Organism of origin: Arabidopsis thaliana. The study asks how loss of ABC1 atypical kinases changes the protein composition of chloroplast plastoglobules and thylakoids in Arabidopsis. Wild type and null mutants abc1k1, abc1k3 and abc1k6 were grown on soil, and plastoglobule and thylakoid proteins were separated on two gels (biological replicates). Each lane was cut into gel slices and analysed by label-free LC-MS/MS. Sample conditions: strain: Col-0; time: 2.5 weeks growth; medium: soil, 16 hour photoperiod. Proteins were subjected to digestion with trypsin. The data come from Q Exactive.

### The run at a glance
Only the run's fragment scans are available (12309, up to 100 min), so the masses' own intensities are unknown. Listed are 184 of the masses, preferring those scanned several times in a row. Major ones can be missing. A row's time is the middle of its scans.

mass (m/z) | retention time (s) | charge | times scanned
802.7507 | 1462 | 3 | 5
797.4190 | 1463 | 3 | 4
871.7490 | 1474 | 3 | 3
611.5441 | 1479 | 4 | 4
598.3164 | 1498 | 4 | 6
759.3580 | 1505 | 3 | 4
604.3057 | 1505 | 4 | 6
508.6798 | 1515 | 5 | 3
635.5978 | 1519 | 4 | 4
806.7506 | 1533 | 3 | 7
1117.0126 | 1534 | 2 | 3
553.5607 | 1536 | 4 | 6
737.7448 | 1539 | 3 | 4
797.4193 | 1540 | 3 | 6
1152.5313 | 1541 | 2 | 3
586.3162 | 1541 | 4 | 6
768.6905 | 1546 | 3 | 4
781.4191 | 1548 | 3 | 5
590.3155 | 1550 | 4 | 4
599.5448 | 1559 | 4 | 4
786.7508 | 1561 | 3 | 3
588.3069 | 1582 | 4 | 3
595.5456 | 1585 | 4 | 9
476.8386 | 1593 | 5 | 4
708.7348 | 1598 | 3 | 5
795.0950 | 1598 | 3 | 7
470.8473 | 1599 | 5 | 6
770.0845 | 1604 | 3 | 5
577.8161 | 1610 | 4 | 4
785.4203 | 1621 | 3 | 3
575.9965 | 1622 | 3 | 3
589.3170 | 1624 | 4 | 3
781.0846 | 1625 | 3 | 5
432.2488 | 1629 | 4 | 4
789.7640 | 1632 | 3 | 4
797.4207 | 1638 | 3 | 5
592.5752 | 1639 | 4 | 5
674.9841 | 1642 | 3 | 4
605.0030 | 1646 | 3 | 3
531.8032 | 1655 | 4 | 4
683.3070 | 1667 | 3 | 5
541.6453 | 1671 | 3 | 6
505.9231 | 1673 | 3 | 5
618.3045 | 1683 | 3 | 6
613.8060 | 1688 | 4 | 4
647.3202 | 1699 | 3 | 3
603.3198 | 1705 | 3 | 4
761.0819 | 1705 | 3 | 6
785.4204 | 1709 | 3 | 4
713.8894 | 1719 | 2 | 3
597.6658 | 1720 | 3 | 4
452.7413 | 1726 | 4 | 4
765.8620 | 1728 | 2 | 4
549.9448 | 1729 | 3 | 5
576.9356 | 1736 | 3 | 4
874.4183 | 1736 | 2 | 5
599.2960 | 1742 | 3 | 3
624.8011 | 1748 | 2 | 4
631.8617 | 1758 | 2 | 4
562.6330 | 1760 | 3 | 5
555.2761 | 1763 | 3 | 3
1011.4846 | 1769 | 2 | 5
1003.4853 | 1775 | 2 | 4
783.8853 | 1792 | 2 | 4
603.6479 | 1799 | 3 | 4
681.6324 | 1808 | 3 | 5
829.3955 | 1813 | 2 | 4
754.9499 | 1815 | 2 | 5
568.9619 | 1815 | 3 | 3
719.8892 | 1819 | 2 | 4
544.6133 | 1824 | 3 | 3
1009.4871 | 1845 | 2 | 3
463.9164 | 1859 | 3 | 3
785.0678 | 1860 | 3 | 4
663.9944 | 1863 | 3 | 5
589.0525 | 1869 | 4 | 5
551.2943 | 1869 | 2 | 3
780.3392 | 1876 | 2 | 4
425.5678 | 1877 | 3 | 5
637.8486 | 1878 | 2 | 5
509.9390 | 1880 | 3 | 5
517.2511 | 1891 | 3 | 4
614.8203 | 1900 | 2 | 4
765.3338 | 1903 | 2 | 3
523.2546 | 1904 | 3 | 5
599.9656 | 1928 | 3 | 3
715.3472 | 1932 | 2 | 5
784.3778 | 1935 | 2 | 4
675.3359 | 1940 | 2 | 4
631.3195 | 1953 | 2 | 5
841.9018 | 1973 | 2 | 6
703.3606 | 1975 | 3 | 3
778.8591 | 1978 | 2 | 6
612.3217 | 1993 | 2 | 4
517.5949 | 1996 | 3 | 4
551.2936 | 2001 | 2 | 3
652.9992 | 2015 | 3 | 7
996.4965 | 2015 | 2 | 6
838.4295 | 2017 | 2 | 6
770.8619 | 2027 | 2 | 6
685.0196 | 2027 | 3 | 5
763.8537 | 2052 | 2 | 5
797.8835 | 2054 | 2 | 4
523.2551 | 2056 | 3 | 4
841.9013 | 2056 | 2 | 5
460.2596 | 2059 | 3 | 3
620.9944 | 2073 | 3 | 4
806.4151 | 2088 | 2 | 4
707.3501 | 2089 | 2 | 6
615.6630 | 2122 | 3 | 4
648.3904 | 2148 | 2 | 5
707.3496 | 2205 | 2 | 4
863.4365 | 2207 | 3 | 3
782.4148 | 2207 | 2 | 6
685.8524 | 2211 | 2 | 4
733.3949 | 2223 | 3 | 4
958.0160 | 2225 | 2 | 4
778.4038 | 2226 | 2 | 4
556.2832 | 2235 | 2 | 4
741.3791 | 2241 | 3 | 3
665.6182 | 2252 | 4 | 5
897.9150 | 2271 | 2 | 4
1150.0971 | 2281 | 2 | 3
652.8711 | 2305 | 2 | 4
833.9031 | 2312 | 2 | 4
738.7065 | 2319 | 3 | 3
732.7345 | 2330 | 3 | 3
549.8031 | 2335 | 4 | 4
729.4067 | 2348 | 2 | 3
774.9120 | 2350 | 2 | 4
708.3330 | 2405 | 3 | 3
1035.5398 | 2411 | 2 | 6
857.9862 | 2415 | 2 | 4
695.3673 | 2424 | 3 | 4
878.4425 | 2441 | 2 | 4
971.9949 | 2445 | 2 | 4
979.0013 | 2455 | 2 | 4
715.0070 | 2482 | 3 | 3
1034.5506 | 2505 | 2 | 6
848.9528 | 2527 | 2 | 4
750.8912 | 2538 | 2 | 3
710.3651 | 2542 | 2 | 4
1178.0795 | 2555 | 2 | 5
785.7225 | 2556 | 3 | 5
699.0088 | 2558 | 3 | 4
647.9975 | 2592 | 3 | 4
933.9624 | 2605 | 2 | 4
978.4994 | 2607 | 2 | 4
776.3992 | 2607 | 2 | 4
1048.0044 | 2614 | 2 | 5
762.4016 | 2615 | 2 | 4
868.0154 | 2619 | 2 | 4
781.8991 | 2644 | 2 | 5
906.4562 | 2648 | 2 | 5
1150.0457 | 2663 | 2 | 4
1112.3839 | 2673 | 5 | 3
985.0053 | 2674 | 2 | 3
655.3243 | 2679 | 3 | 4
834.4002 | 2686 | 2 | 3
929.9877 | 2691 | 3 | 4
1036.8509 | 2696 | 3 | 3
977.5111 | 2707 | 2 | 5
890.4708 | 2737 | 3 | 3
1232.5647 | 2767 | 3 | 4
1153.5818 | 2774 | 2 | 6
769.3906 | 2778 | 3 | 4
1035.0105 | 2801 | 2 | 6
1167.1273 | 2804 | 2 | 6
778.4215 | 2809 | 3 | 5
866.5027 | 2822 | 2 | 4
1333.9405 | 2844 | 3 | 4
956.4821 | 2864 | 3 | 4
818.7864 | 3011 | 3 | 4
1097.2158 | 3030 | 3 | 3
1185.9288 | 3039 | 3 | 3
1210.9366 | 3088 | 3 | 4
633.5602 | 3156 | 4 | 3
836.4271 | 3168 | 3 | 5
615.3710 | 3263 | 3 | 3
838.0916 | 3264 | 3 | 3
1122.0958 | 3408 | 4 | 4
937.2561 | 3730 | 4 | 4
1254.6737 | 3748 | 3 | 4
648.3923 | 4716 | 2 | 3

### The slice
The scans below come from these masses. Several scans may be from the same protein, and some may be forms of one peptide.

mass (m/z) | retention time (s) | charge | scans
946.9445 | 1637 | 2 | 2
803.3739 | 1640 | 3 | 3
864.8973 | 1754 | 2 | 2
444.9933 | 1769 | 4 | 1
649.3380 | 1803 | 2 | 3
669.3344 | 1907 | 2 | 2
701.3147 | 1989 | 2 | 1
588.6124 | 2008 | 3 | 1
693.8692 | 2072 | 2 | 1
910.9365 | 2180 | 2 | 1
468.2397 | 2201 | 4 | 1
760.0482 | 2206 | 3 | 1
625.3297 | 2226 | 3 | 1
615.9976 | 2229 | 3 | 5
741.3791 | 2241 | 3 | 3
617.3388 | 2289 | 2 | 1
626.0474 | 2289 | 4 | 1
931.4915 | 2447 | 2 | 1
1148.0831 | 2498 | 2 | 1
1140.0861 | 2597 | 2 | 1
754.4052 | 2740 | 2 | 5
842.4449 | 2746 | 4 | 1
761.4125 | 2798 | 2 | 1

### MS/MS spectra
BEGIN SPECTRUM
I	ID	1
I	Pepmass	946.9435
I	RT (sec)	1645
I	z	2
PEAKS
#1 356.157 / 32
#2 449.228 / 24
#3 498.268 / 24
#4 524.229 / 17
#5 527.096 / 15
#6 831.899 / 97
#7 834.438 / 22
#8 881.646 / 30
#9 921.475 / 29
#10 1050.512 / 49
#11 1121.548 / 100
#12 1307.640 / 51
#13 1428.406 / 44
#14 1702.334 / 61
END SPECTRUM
Peak labels: 831.899 [y16 2+]; 834.438 [y8]; 921.475 [y9]; 1050.512 [y10]; 1121.548 [y11]; 1307.640 [y13]
Suggested sequence: TEPEESVAESSQVATSNK - highly likely, 90%
Protein: Sec-independent protein translocase protein TATA, chloroplastic (TATA, Q9LKU2)

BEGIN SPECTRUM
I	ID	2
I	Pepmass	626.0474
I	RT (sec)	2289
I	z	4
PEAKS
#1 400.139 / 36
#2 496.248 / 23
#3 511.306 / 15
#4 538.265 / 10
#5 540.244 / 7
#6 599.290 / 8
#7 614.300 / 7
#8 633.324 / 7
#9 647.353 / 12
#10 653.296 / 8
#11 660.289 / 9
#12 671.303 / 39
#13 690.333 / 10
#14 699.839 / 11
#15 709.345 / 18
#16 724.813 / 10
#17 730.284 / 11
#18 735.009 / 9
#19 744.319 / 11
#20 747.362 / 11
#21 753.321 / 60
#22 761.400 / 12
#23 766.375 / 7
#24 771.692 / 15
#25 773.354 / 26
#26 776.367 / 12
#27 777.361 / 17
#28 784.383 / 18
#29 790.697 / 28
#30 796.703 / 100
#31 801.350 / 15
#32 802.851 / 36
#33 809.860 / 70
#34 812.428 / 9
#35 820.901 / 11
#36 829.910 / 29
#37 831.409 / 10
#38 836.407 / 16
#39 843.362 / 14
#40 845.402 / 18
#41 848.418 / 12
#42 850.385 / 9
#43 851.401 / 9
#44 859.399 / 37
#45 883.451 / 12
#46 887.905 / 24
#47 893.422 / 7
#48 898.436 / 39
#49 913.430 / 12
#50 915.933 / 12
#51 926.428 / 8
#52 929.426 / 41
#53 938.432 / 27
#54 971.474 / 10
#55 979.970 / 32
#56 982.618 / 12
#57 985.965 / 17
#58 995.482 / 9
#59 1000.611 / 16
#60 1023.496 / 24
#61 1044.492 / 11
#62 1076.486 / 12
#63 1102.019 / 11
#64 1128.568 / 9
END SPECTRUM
Peak labels: 400.139 [y3]; 540.244 [b13 3+]; 599.290 [y15 3+]; 653.296 [y6-H2O]; 671.303 [y6]; 699.839 [y12 2+]; 766.375 [y7-H2O]; 773.354 [y13 2+]; 784.383 [y7]; 796.703 [y20 3+]; 801.350 [b13-NH3 2+]; 809.860 [b13 2+]; 820.901 [y14-H2O 2+]; 829.910 [y14 2+]; 843.362 [b7]; 850.385 [b14-H2O 2+]; 859.399 [b14 2+]; 883.451 [y8]; 898.436 [y15 2+]; 915.933 [b15 2+]; 938.432 [b8-H2O]; 979.970 [y16 2+]; 985.965 [b17-H2O 2+]; 1044.492 [y17 2+]
Suggested sequence: LGENEYHLFRDEDVLGTLHED - almost certain, 99%
Protein: 10 kDa chaperonin, mitochondrial (CPN10, P34893)

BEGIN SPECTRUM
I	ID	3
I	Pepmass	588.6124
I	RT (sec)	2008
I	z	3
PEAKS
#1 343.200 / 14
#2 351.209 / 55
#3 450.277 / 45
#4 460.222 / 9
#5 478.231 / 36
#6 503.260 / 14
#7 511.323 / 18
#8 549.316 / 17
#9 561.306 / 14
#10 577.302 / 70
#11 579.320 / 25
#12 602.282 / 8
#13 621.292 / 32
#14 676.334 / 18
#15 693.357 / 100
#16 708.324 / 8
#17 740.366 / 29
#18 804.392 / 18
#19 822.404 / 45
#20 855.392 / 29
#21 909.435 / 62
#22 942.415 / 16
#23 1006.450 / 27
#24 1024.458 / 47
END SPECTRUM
Peak labels: 343.200 [internal KDV]; 351.209 [y3]; 450.277 [y4]; 460.222 [b4-H2O]; 478.231 [b4]; 561.306 [y5-H2O]; 577.302 [b5]; 579.320 [y5]; 676.334 [y6-NH3]; 693.357 [y6]; 740.366 [b6]; 804.392 [y7-H2O]; 822.404 [y7]; 855.392 [b7]; 909.435 [y8]; 942.415 [b8]; 1006.450 [y9-H2O]; 1024.458 [y9]
Suggested sequence: SFKDVYDSENEVGFK - almost certain, 99%
Protein: hypothetical protein (At3g22210, A0A654F9L2)

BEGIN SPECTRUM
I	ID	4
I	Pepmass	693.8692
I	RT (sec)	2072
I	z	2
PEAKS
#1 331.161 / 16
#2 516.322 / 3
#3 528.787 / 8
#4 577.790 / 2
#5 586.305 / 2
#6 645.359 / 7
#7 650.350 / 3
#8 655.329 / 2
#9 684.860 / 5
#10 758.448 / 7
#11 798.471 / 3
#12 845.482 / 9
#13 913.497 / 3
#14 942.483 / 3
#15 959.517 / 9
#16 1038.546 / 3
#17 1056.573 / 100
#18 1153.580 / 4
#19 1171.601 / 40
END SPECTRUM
Peak labels: 331.161 [b3]; 516.322 [y4]; 528.787 [y9 2+]; 577.790 [y10-NH3 2+]; 586.305 [y10 2+]; 645.359 [y5]; 650.350 [y11 2+]; 684.860 [p-H2O 2+]; 758.448 [y6]; 845.482 [y7]; 942.483 [y8-NH3]; 959.517 [y8]; 1038.546 [y9-H2O]; 1056.573 [y9]; 1153.580 [y10-H2O]; 1171.601 [y10]
Suggested sequence: SKDPNSLEDLLR - almost certain, 99%
Protein: ATP synthase protein YMF19 (YMF19, P93303)

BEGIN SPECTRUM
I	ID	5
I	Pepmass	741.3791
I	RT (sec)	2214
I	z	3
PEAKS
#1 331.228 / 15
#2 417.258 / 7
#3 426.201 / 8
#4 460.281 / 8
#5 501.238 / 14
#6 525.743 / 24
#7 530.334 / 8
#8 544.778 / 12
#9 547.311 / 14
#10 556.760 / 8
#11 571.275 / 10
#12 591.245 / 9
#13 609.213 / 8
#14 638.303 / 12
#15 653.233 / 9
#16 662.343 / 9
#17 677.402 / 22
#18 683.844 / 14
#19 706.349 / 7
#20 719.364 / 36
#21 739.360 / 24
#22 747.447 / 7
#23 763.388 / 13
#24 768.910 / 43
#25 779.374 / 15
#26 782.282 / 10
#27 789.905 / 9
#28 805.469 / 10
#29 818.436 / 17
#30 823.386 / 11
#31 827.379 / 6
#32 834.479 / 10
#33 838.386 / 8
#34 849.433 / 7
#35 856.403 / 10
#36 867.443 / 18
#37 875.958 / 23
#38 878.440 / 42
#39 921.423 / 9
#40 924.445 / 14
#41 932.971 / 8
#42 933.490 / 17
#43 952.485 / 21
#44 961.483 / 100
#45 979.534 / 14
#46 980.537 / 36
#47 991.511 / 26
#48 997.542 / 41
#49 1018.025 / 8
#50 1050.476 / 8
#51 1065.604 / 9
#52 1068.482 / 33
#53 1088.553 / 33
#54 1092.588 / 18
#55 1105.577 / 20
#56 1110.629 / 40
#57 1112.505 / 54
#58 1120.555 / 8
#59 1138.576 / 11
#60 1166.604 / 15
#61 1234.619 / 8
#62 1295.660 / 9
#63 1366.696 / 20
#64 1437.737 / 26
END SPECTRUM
Peak labels: 501.238 [y5]; 638.303 [y6]; 683.844 [y12 2+]; 719.364 [y13 2+]; 739.360 [y7]; 768.910 [y14 2+]; 818.436 [y15 2+]; 838.386 [b9-NH3]; 849.433 [y8-H2O]; 867.443 [y8]; 875.958 [y16 2+]; 924.445 [y17-NH3 2+]; 932.971 [y17 2+]; 952.485 [y18-H2O 2+]; 961.483 [y18 2+]; 980.537 [y9]; 1018.025 [y19 2+]; 1166.604 [y10]; 1295.660 [y11]; 1366.696 [y12]; 1437.737 [y13]
Suggested sequence: DALGNDVVAAEWLKTHGPGDR isolated at M+1 - almost certain, 99%
Protein: Cytochrome b6-f complex iron-sulfur subunit, chloroplastic (petC, Q9ZR03)

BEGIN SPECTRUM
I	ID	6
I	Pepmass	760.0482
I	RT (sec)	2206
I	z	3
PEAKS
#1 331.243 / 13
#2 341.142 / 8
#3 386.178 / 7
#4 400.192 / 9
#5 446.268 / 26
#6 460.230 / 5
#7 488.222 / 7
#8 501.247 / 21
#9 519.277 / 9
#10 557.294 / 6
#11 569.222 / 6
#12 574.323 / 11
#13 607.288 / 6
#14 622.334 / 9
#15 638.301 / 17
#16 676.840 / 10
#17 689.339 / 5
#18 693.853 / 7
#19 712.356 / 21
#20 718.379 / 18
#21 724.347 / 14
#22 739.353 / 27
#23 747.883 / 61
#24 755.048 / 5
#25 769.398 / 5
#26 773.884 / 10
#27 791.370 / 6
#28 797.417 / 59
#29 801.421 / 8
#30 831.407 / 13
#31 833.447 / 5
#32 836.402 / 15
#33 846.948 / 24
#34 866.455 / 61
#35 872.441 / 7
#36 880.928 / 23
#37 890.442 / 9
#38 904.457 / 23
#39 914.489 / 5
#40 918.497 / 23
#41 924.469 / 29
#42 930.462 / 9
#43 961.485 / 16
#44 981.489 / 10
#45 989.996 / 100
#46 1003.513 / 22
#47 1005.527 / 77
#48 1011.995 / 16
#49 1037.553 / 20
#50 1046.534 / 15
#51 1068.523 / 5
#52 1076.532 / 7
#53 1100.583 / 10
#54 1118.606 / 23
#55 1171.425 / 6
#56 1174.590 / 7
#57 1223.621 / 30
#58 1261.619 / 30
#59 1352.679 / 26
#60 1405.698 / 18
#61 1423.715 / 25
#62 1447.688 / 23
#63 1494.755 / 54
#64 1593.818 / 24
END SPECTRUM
Peak labels: 501.247 [y5]; 519.277 [y9 2+]; 569.222 [b6-NH3]; 638.301 [y6]; 676.840 [y11 2+]; 712.356 [y12 2+]; 739.353 [y7]; 747.883 [y13 2+]; 797.417 [y14 2+]; 846.948 [y15 2+]; 880.928 [b16-NH3 2+]; 904.457 [y16 2+]; 924.469 [y8]; 961.485 [y17 2+]; 981.489 [y18-NH3 2+]; 989.996 [y18 2+]; 1037.553 [y9]; 1046.534 [y19 2+]; 1223.621 [y10]; 1352.679 [y11]; 1405.698 [y12-H2O]; 1423.715 [y12]; 1494.755 [y13]; 1593.818 [y14]
Suggested sequence: DALGNDVVAAEWLK[Carbamidomethyl]THGPGDR - more likely than not, 75%; else something unlisted - less likely, 25%
Protein: Cytochrome b6-f complex iron-sulfur subunit, chloroplastic (petC, Q9ZR03), if the peptide is right

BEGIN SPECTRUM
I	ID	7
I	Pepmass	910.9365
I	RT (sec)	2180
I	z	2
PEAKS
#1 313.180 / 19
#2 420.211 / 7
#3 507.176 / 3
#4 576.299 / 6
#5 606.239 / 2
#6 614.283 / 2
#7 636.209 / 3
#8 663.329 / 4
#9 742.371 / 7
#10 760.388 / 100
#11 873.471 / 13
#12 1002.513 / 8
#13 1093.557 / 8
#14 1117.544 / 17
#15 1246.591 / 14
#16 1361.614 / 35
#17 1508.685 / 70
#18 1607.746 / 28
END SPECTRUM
Peak labels: 420.211 [y4]; 507.176 [internal FDED]; 576.299 [y6]; 663.329 [y7]; 742.371 [y8-H2O]; 760.388 [y8]; 873.471 [y9]; 1002.513 [y10]; 1117.544 [y11]; 1246.591 [y12]; 1361.614 [y13]; 1508.685 [y14]; 1607.746 [y15]
Suggested sequence: NVVFDEDEIPSGVDASK - almost certain, 99%
Protein: Plastocyanin minor isoform, chloroplastic (PETE, P11490)

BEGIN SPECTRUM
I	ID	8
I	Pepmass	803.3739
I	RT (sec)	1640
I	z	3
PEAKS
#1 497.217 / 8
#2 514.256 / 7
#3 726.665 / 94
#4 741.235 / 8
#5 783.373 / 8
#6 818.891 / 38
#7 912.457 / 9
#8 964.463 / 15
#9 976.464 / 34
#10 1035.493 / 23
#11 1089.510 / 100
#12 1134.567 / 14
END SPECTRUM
Peak labels: 783.373 [y14 2+]; 818.891 [y15 2+]; 964.463 [y8]; 976.464 [y18 2+]; 1035.493 [y9]; 1089.510 [y20 2+]; 1134.567 [y10]
Suggested sequence: TEPEESVAESSQVATSNKEEEK - highly likely, 90%
Protein: Sec-independent protein translocase protein TATA, chloroplastic (TATA, Q9LKU2)

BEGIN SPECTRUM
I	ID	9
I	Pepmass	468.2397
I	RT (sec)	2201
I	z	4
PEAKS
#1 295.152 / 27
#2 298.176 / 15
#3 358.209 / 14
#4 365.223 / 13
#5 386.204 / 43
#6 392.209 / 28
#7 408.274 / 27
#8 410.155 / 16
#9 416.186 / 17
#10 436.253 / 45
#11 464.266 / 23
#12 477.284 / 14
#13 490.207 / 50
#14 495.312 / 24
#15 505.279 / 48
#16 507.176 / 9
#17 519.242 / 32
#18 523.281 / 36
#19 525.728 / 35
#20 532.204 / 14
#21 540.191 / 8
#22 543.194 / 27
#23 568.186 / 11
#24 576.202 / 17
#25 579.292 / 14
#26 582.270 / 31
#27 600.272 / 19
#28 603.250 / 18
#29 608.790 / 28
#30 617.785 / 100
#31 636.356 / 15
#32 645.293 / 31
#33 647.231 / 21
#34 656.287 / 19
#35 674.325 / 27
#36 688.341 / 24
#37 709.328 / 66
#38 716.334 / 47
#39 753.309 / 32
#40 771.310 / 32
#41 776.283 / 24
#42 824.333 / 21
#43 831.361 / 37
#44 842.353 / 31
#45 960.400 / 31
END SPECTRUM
Peak labels: 298.176 [internal PLS]; 386.204 [y4-H2O]; 436.253 [b5]; 490.207 [y9 2+]; 505.279 [b6-H2O]; 523.281 [b6]; 525.728 [y10 2+]; 543.194 [y5]; 582.270 [y11 2+]; 608.790 [y12-H2O 2+]; 617.785 [y12 2+]; 656.287 [y6]; 674.325 [y13 2+]; 709.328 [y14-NH3 2+]; 753.309 [y7-H2O]; 771.310 [y7]; 824.333 [y8-H2O]; 842.353 [y8]
Suggested sequence: GPAPLSLALAHADIDEAGK + an aluminium ion in place of three protons (+23.958 Da) (site open) - highly likely, 90%
Protein: Cytochrome b6-f complex iron-sulfur subunit, chloroplastic (petC, Q9ZR03)

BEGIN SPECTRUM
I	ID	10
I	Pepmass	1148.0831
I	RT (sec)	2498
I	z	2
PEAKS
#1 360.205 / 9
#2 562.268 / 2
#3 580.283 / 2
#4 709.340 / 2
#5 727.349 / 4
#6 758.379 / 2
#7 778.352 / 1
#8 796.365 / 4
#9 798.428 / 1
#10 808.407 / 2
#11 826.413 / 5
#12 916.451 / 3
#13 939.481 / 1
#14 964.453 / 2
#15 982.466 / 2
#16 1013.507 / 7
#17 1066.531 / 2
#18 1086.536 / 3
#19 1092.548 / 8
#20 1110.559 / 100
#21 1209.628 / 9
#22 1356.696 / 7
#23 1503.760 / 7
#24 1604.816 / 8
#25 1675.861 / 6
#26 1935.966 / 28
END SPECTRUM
Peak labels: 580.283 [internal PYATF]; 727.349 [internal PYATFF]; 758.379 [y10]; 916.451 [y12]; 1013.507 [y13]; 1086.536 [b9]; 1092.548 [y14-H2O]; 1110.559 [y14]; 1209.628 [y15]; 1356.696 [y16]; 1503.760 [y17]; 1604.816 [y18]; 1675.861 [y19]; 1935.966 [y21]
Suggested sequence: M[Oxidation]LVPYATFFVPPGTGGGGGGTPAK - highly likely, 90%
Protein: Cytochrome b6-f complex iron-sulfur subunit, chloroplastic (petC, Q9ZR03)

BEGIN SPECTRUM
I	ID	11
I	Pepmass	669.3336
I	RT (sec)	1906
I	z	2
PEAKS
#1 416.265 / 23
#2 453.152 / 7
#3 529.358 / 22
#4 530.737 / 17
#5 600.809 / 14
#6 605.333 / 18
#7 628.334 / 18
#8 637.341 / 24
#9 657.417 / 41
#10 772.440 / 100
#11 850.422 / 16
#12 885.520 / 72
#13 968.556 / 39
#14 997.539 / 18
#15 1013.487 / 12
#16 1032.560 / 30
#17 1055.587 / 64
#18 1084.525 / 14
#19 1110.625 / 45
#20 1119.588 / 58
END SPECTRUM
Peak labels: 416.265 [y3]; 453.152 [b4]; 529.358 [y4]; 637.341 [p-CH4SO 2+]; 657.417 [y5]; 772.440 [y6]; 885.520 [y7]; 968.556 [y8-CH4SO]; 1032.560 [y8]; 1055.587 [y9-CH4SO]; 1119.588 [y9]
Suggested sequence: M[Oxidation]ASM[Oxidation]IDQLQLR - almost certain, 99%
Protein: Mitochondrial import inner membrane translocase subunit TIM9 (TIM9, Q9XGX9)

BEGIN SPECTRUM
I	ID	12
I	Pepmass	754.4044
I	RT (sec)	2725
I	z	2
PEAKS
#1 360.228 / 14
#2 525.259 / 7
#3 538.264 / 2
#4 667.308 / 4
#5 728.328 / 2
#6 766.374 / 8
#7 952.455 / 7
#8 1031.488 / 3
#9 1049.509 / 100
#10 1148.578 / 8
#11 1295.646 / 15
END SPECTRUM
Peak labels: 360.228 [b3]; 525.259 [y8 2+]; 538.264 [y4]; 667.308 [y5]; 728.328 [internal PWVETD]; 766.374 [y6]; 952.455 [y7]; 1049.509 [y8]; 1148.578 [y9]; 1295.646 [y10]
Suggested sequence: VLFVPWVETDFR - almost certain, 99%
Protein: Cytochrome b6-f complex iron-sulfur subunit, chloroplastic (petC, Q9ZR03)

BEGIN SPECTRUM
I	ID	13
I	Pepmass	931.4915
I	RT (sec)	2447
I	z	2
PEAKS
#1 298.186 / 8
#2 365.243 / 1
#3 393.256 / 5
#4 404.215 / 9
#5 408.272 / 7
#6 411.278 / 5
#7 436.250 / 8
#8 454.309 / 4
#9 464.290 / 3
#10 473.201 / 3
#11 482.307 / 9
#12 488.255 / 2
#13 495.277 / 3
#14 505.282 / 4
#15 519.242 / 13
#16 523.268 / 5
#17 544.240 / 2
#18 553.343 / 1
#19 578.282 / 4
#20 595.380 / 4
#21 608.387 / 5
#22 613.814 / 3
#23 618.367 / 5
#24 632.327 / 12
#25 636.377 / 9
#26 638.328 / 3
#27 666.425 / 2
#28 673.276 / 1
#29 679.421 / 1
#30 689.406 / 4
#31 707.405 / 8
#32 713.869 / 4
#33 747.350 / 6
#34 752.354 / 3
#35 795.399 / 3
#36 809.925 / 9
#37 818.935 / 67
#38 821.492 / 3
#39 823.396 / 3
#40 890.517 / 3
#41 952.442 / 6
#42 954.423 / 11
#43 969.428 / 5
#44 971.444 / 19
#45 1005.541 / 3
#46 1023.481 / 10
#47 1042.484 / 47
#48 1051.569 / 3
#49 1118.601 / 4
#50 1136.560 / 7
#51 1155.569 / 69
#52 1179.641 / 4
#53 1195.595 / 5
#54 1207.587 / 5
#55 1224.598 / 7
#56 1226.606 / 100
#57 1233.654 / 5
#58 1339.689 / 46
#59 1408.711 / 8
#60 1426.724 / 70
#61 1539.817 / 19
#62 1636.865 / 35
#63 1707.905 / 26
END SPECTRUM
Against scan 9, the neutral mass is about 7.96 Da lighter. Recurring here: that scan's b5. Shifted by that mass, divided by the ion's charge: scan 9's y11 2+ to 578.282, y12 2+ to 613.814.
Peak labels: 404.215 [y4]; 436.250 [b5]; 505.282 [b6-H2O]; 519.242 [y5]; 578.282 [y11 2+]; 595.380 [internal PLSLAL]; 613.814 [y12 2+]; 618.367 [b7-H2O]; 632.327 [y6]; 636.377 [b7]; 679.421 [a8]; 689.406 [b8-H2O]; 707.405 [b8]; 713.869 [y14 2+]; 747.350 [y7]; 809.925 [y16-H2O 2+]; 818.935 [y16 2+]; 954.423 [y9-NH3]; 971.444 [y9]; 1042.484 [y10]; 1155.569 [y11]; 1226.606 [y12]; 1339.689 [y13]; 1408.711 [y14-H2O]; 1426.724 [y14]; 1539.817 [y15]; 1636.865 [y16]; 1707.905 [y17]
Suggested sequence: GPAPLSLALAH[Oxidation]ADIDEAGK - more likely than not, 75%; else something unlisted - less likely, 25%
Protein: Cytochrome b6-f complex iron-sulfur subunit, chloroplastic (petC, Q9ZR03), if the peptide is right

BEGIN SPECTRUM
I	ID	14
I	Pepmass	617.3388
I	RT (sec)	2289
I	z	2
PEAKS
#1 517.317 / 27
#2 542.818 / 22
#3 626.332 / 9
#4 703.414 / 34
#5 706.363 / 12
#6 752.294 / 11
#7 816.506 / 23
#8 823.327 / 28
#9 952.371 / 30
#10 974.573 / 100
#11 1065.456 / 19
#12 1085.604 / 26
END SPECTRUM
Peak labels: 517.317 [y4]; 542.818 [y10-H2O 2+]; 703.414 [y6]; 816.506 [y7]; 974.573 [y9]; 1085.604 [y10-NH3]
Suggested sequence: MQGTLSVWLAK - highly likely, 90%
Protein: NAD(P)H-quinone oxidoreductase subunit J, chloroplastic (ndhJ, P56754)

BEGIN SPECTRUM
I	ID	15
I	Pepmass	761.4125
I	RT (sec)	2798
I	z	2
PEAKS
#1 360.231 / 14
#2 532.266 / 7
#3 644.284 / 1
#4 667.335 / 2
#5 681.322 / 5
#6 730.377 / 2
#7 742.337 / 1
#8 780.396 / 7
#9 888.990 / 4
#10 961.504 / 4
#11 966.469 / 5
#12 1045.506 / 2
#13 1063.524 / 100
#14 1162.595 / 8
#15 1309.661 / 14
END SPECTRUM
Peak labels: 360.231 [b3]; 532.266 [y8 2+]; 681.322 [y5]; 780.396 [y6]; 966.469 [y7]; 1045.506 [y8-H2O]; 1063.524 [y8]; 1162.595 [y9]; 1309.661 [y10]
Suggested sequence: VLFVPWVE[Methyl]TDFR - about even, 45%; else VLFVPWVETD[Methyl]FR - less likely, 30%; else VLFVPWVETDFR[Methyl] - less likely, 10%
Protein: Cytochrome b6-f complex iron-sulfur subunit, chloroplastic (petC, Q9ZR03)

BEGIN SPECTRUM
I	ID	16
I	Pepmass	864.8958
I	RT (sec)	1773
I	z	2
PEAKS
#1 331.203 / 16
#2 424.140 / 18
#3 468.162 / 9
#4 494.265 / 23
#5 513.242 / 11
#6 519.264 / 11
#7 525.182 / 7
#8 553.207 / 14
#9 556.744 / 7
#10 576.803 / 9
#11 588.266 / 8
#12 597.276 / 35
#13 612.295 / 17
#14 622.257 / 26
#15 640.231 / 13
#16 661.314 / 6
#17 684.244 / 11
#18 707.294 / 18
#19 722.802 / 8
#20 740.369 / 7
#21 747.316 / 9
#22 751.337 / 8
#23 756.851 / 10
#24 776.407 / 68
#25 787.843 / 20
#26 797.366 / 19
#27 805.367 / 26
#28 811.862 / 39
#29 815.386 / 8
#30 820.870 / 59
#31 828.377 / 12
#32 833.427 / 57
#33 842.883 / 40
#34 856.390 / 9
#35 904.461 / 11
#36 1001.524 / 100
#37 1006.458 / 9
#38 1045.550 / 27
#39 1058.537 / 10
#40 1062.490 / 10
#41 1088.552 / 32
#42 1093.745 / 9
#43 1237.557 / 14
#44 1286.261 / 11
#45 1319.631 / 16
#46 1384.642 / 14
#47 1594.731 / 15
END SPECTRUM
Peak labels: 331.203 [y3]; 468.162 [b4]; 494.265 [y4]; 684.244 [b6]; 751.337 [y14 2+]; 776.407 [y7]; 856.390 [p-NH3 2+]; 1045.550 [y10]
Suggested sequence: LNTDESPATPGQYGVR and an aluminium ion in place of three protons (+23.958 Da), position not fixed by the fragments - about even, 40%; else something unlisted - about even, 60%
Protein: Thioredoxin M1, chloroplastic (At1g03680, O48737), if the peptide is right

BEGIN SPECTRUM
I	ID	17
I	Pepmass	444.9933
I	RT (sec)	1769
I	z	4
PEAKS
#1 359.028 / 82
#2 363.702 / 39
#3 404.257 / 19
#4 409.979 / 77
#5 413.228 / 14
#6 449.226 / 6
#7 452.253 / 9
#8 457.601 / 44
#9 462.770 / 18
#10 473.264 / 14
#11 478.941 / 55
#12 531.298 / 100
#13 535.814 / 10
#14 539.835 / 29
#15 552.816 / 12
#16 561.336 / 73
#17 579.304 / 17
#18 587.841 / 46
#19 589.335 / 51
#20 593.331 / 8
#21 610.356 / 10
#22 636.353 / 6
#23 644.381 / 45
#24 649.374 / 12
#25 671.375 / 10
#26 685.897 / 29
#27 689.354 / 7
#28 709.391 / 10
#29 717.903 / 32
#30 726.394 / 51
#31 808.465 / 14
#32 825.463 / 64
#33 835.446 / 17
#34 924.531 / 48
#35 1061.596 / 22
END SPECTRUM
Peak labels: 363.702 [y7 2+]; 404.257 [y4]; 413.228 [y8 2+]; 462.770 [y9 2+]; 473.264 [internal HVVH]; 478.941 [y13 3+]; 531.298 [y10 2+]; 587.841 [y11 2+]; 589.335 [y6]; 644.381 [y12 2+]; 709.391 [y13-NH3 2+]; 717.903 [y13 2+]; 726.394 [y7]; 825.463 [y8]; 924.531 [y9]; 1061.596 [y10]
Suggested sequence: NDIM[Oxidation]LIHVVHGQGSIK - almost certain, 99%
Protein: ATP synthase protein YMF19 (YMF19, P93303)

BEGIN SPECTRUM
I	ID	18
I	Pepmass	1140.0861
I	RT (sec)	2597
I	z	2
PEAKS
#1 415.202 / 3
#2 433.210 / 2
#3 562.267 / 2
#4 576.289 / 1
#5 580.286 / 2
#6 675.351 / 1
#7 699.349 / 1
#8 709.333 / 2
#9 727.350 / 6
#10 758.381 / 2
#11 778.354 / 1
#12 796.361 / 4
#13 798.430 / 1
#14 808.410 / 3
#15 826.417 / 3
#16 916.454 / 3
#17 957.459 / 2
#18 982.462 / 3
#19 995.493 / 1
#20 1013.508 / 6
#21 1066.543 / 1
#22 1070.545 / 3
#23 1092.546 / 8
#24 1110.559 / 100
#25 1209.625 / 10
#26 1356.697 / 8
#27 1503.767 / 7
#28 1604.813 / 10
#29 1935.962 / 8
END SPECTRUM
Against scan 10, the neutral mass is about 15.99 Da lighter. The peaks in common include scan 10's y12, y13, y14, y15, y16, y17, y18 and y21. Shifted by that mass: scan 10's b9 to 1070.545.
Peak labels: 433.210 [internal PYAT]; 675.351 [b6]; 727.350 [internal PYATFF]; 758.381 [y10]; 916.454 [y12]; 995.493 [y13-H2O]; 1013.508 [y13]; 1070.545 [b9]; 1092.546 [y14-H2O]; 1110.559 [y14]; 1209.625 [y15]; 1356.697 [y16]; 1503.767 [y17]; 1604.813 [y18]; 1935.962 [y21]
Suggested sequence: MLVPYATFFVPPGTGGGGGGTPAK - highly likely, 90%
Protein: Cytochrome b6-f complex iron-sulfur subunit, chloroplastic (petC, Q9ZR03)

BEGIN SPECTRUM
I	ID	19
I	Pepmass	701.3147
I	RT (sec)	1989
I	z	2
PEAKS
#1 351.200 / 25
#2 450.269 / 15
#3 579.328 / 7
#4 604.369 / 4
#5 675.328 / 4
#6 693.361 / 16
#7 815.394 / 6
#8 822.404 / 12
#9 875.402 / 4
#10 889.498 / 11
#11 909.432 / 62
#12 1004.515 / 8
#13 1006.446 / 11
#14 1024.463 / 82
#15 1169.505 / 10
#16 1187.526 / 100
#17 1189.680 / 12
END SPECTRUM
Relative to scan 3, the neutral mass is about 362.20 Da lighter. Recurring here: scan 3's y3, y4, y6, y7, y8 and y9.
Peak labels: 351.200 [y3]; 450.269 [y4]; 693.361 [y6]; 822.404 [y7]; 909.432 [y8]; 1006.446 [y9-H2O]; 1024.463 [y9]; 1169.505 [y10-H2O]; 1187.526 [y10]
Suggested sequence: DVYDSENEVGFK - almost certain, 99%
Protein: hypothetical protein (At3g22210, A0A654F9L2)

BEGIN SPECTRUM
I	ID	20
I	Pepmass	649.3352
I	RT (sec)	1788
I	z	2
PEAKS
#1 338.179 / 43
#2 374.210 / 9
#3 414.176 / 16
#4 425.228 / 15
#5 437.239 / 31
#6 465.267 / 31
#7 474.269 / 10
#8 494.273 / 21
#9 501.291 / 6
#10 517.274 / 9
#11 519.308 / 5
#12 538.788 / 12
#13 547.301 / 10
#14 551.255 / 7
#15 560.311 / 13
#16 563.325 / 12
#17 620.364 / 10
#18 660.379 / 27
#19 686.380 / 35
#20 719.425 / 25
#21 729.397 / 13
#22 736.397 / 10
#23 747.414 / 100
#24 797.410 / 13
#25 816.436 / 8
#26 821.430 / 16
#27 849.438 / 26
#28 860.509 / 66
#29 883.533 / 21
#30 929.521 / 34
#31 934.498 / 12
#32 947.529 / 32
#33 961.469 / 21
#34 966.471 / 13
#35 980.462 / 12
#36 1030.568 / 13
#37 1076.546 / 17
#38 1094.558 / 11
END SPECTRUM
Peak labels: 338.179 [b3]; 374.210 [b8 2+]; 465.267 [b10-H2O 2+]; 474.269 [b10 2+]; 494.273 [b5]; 538.788 [b11-H2O 2+]; 551.255 [y5]; 729.397 [b8-H2O]; 747.414 [b8]; 797.410 [y9-CH4SO]; 860.509 [b9]; 929.521 [b10-H2O]; 947.529 [b10]; 1030.568 [b11-CH4SO]; 1076.546 [b11-H2O]; 1094.558 [b11]
Suggested sequence: LSHVGPGVLSM[Oxidation]AN - almost certain, 99%
Protein: Photosynthetic NDH subunit of lumenal location 5, chloroplastic (PNSL5, Q9ASS6)

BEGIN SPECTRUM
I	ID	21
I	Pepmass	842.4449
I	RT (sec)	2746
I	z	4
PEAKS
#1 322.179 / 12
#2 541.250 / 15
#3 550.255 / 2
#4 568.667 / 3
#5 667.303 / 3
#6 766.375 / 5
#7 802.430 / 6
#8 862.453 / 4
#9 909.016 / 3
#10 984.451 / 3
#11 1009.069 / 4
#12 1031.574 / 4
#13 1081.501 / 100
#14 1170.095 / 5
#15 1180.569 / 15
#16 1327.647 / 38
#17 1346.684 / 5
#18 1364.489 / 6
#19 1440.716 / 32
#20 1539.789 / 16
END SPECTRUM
Peak labels: 541.250 [y8 2+]; 667.303 [y5]; 766.375 [y6]; 984.451 [y7]; 1081.501 [y8]; 1170.095 [y20 2+]; 1180.569 [y9]; 1327.647 [y10]; 1440.716 [y11]; 1539.789 [y12]
Suggested sequence: GPAPLSLALAHADIDEAGKVLFVPW[Dioxidation]VETDFR - about even, 40%; else something unlisted - about even, 60%
Protein: Cytochrome b6-f complex iron-sulfur subunit, chloroplastic (petC, Q9ZR03), if the peptide is right

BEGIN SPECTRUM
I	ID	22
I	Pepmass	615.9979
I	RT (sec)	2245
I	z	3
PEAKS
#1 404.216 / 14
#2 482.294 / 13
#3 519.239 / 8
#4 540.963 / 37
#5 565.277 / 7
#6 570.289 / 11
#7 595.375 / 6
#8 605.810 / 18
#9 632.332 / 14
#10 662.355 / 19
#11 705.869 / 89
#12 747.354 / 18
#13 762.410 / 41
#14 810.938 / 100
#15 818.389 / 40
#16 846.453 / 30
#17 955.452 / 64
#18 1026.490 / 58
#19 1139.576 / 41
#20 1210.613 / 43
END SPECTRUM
Compared with scan 9, this peptide measures about 23.96 Da lighter. Shifted by that mass, divided by the ion's charge: that scan's y5 to 519.239, y6 to 632.332, y7 to 747.354, y8 to 818.389, y11 2+ to 570.289.
Peak labels: 404.216 [y4]; 519.239 [y5]; 540.963 [y16 3+]; 570.289 [y11 2+]; 605.810 [y12 2+]; 632.332 [y6]; 662.355 [y13 2+]; 705.869 [y14 2+]; 747.354 [y7]; 762.410 [y15 2+]; 810.938 [y16 2+]; 818.389 [y8]; 846.453 [y17 2+]; 955.452 [y9]; 1026.490 [y10]; 1139.576 [y11]; 1210.613 [y12]
Suggested sequence: GPAPLSLALAHADIDEAGK - almost certain, 99%
Protein: Cytochrome b6-f complex iron-sulfur subunit, chloroplastic (petC, Q9ZR03)

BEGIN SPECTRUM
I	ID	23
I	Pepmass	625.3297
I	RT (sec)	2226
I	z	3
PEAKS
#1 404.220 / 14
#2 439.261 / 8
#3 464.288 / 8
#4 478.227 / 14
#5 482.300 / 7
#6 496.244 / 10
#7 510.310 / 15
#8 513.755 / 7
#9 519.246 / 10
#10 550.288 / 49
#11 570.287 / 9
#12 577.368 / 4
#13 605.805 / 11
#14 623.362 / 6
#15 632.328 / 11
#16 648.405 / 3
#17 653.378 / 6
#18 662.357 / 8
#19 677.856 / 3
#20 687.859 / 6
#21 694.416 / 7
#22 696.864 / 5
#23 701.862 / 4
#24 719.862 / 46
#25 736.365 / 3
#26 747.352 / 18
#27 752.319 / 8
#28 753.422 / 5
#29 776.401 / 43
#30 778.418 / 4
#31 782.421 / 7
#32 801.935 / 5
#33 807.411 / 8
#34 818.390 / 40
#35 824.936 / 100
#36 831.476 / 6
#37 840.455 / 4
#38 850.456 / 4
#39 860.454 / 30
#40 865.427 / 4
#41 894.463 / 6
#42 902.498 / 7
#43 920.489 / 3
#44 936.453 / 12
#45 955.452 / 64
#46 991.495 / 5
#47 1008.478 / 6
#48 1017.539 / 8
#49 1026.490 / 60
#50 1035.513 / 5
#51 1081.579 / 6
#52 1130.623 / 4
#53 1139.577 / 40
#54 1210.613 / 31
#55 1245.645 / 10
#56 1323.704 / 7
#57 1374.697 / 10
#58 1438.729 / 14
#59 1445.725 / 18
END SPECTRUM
Against scan 22, the neutral mass is about 28.00 Da heavier. The peaks in common include scan 22's y8, y9, y10, y11, y11 2+, y12, y12 2+ and y13 2+. Moved by the same mass, divided by the ion's charge: scan 22's y14 2+ to 719.862, y15 2+ to 776.401, y16 2+ to 824.936, y17 2+ to 860.454.
Peak labels: 404.220 [y4]; 439.261 [internal PLS[Formyl]L]; 478.227 [y9 2+]; 513.755 [y10 2+]; 519.246 [y5]; 570.287 [y11 2+]; 605.805 [y12 2+]; 632.328 [y6]; 662.357 [y13 2+]; 719.862 [y14 2+]; 747.352 [y7]; 776.401 [y15 2+]; 818.390 [y8]; 824.936 [y16 2+]; 860.454 [y17 2+]; 955.452 [y9]; 1008.478 [y10-H2O]; 1026.490 [y10]; 1139.577 [y11]; 1210.613 [y12]; 1323.704 [y13]; 1438.729 [y14]
Suggested sequence: GPAPLS[Formyl]LALAHADIDEAGK - highly likely, 90%
Protein: Cytochrome b6-f complex iron-sulfur subunit, chloroplastic (petC, Q9ZR03)

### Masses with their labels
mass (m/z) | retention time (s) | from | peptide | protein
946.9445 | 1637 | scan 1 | TEPEESVAESSQVATSNK | TATA
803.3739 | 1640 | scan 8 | TEPEESVAESSQVATSNKEEEK | TATA
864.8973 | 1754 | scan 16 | LNTDESPATPGQYGVR plus an aluminium ion in place of three protons (+23.958 Da), site not determined (only a guess) | At1g03680, if the peptide is right
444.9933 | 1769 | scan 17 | NDIM[Oxidation]LIHVVHGQGSIK | YMF19
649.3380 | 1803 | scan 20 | LSHVGPGVLSM[Oxidation]AN | PNSL5
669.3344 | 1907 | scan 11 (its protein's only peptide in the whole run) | M[Oxidation]ASM[Oxidation]IDQLQLR | TIM9 (rests on one peptide)
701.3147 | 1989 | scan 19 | DVYDSENEVGFK | hypothetical protein (A0A654F9L2)
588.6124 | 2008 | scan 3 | SFKDVYDSENEVGFK | hypothetical protein (A0A654F9L2)
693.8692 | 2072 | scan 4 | SKDPNSLEDLLR | YMF19
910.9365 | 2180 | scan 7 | NVVFDEDEIPSGVDASK | PETE
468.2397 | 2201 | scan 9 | GPAPLSLALAHADIDEAGK and an aluminium ion in place of three protons (+23.958 Da), position not fixed by the fragments | petC
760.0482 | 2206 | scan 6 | DALGNDVVAAEWLK[Carbamidomethyl]THGPGDR (uncertain) | petC, if the peptide is right
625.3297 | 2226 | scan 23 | GPAPLS[Formyl]LALAHADIDEAGK | petC
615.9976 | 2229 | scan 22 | GPAPLSLALAHADIDEAGK | petC
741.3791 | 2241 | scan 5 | DALGNDVVAAEWLKTHGPGDR isolated at M+1 | petC
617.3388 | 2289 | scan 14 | MQGTLSVWLAK | ndhJ
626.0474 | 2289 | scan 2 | LGENEYHLFRDEDVLGTLHED | CPN10
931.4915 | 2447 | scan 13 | GPAPLSLALAH[Oxidation]ADIDEAGK (uncertain) | petC, if the peptide is right
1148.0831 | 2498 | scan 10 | M[Oxidation]LVPYATFFVPPGTGGGGGGTPAK | petC
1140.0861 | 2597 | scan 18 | MLVPYATFFVPPGTGGGGGGTPAK | petC
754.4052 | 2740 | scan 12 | VLFVPWVETDFR | petC
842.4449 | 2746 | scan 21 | GPAPLSLALAHADIDEAGKVLFVPW[Dioxidation]VETDFR (only a guess) | petC, if the peptide is right
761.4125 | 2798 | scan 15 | VLFVPWVE[Methyl]TDFR (site uncertain) | petC

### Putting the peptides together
- Scans 1 and 8: 2 peptides of Sec-independent protein translocase protein TATA, chloroplastic (TATA, Q9LKU2). These scans cover residues 114-135 of its 147 residues.
- Scans 3 and 19: 2 peptides of hypothetical protein (At3g22210, A0A654F9L2). These scans cover residues 34-48 of its 69 residues.
- Scans 4 and 17: 2 peptides of ATP synthase protein YMF19 (YMF19, P93303). These scans cover residues 57-68 and 143-158 of its 158 residues.
- Scans 5, 9, 10, 12, 15, 18, 22 and 23: 4 peptides of Cytochrome b6-f complex iron-sulfur subunit, chloroplastic (petC, Q9ZR03). These scans cover residues 83-127 and 191-221 of its 229 residues. Scans 6, 13 and 21 may belong here too.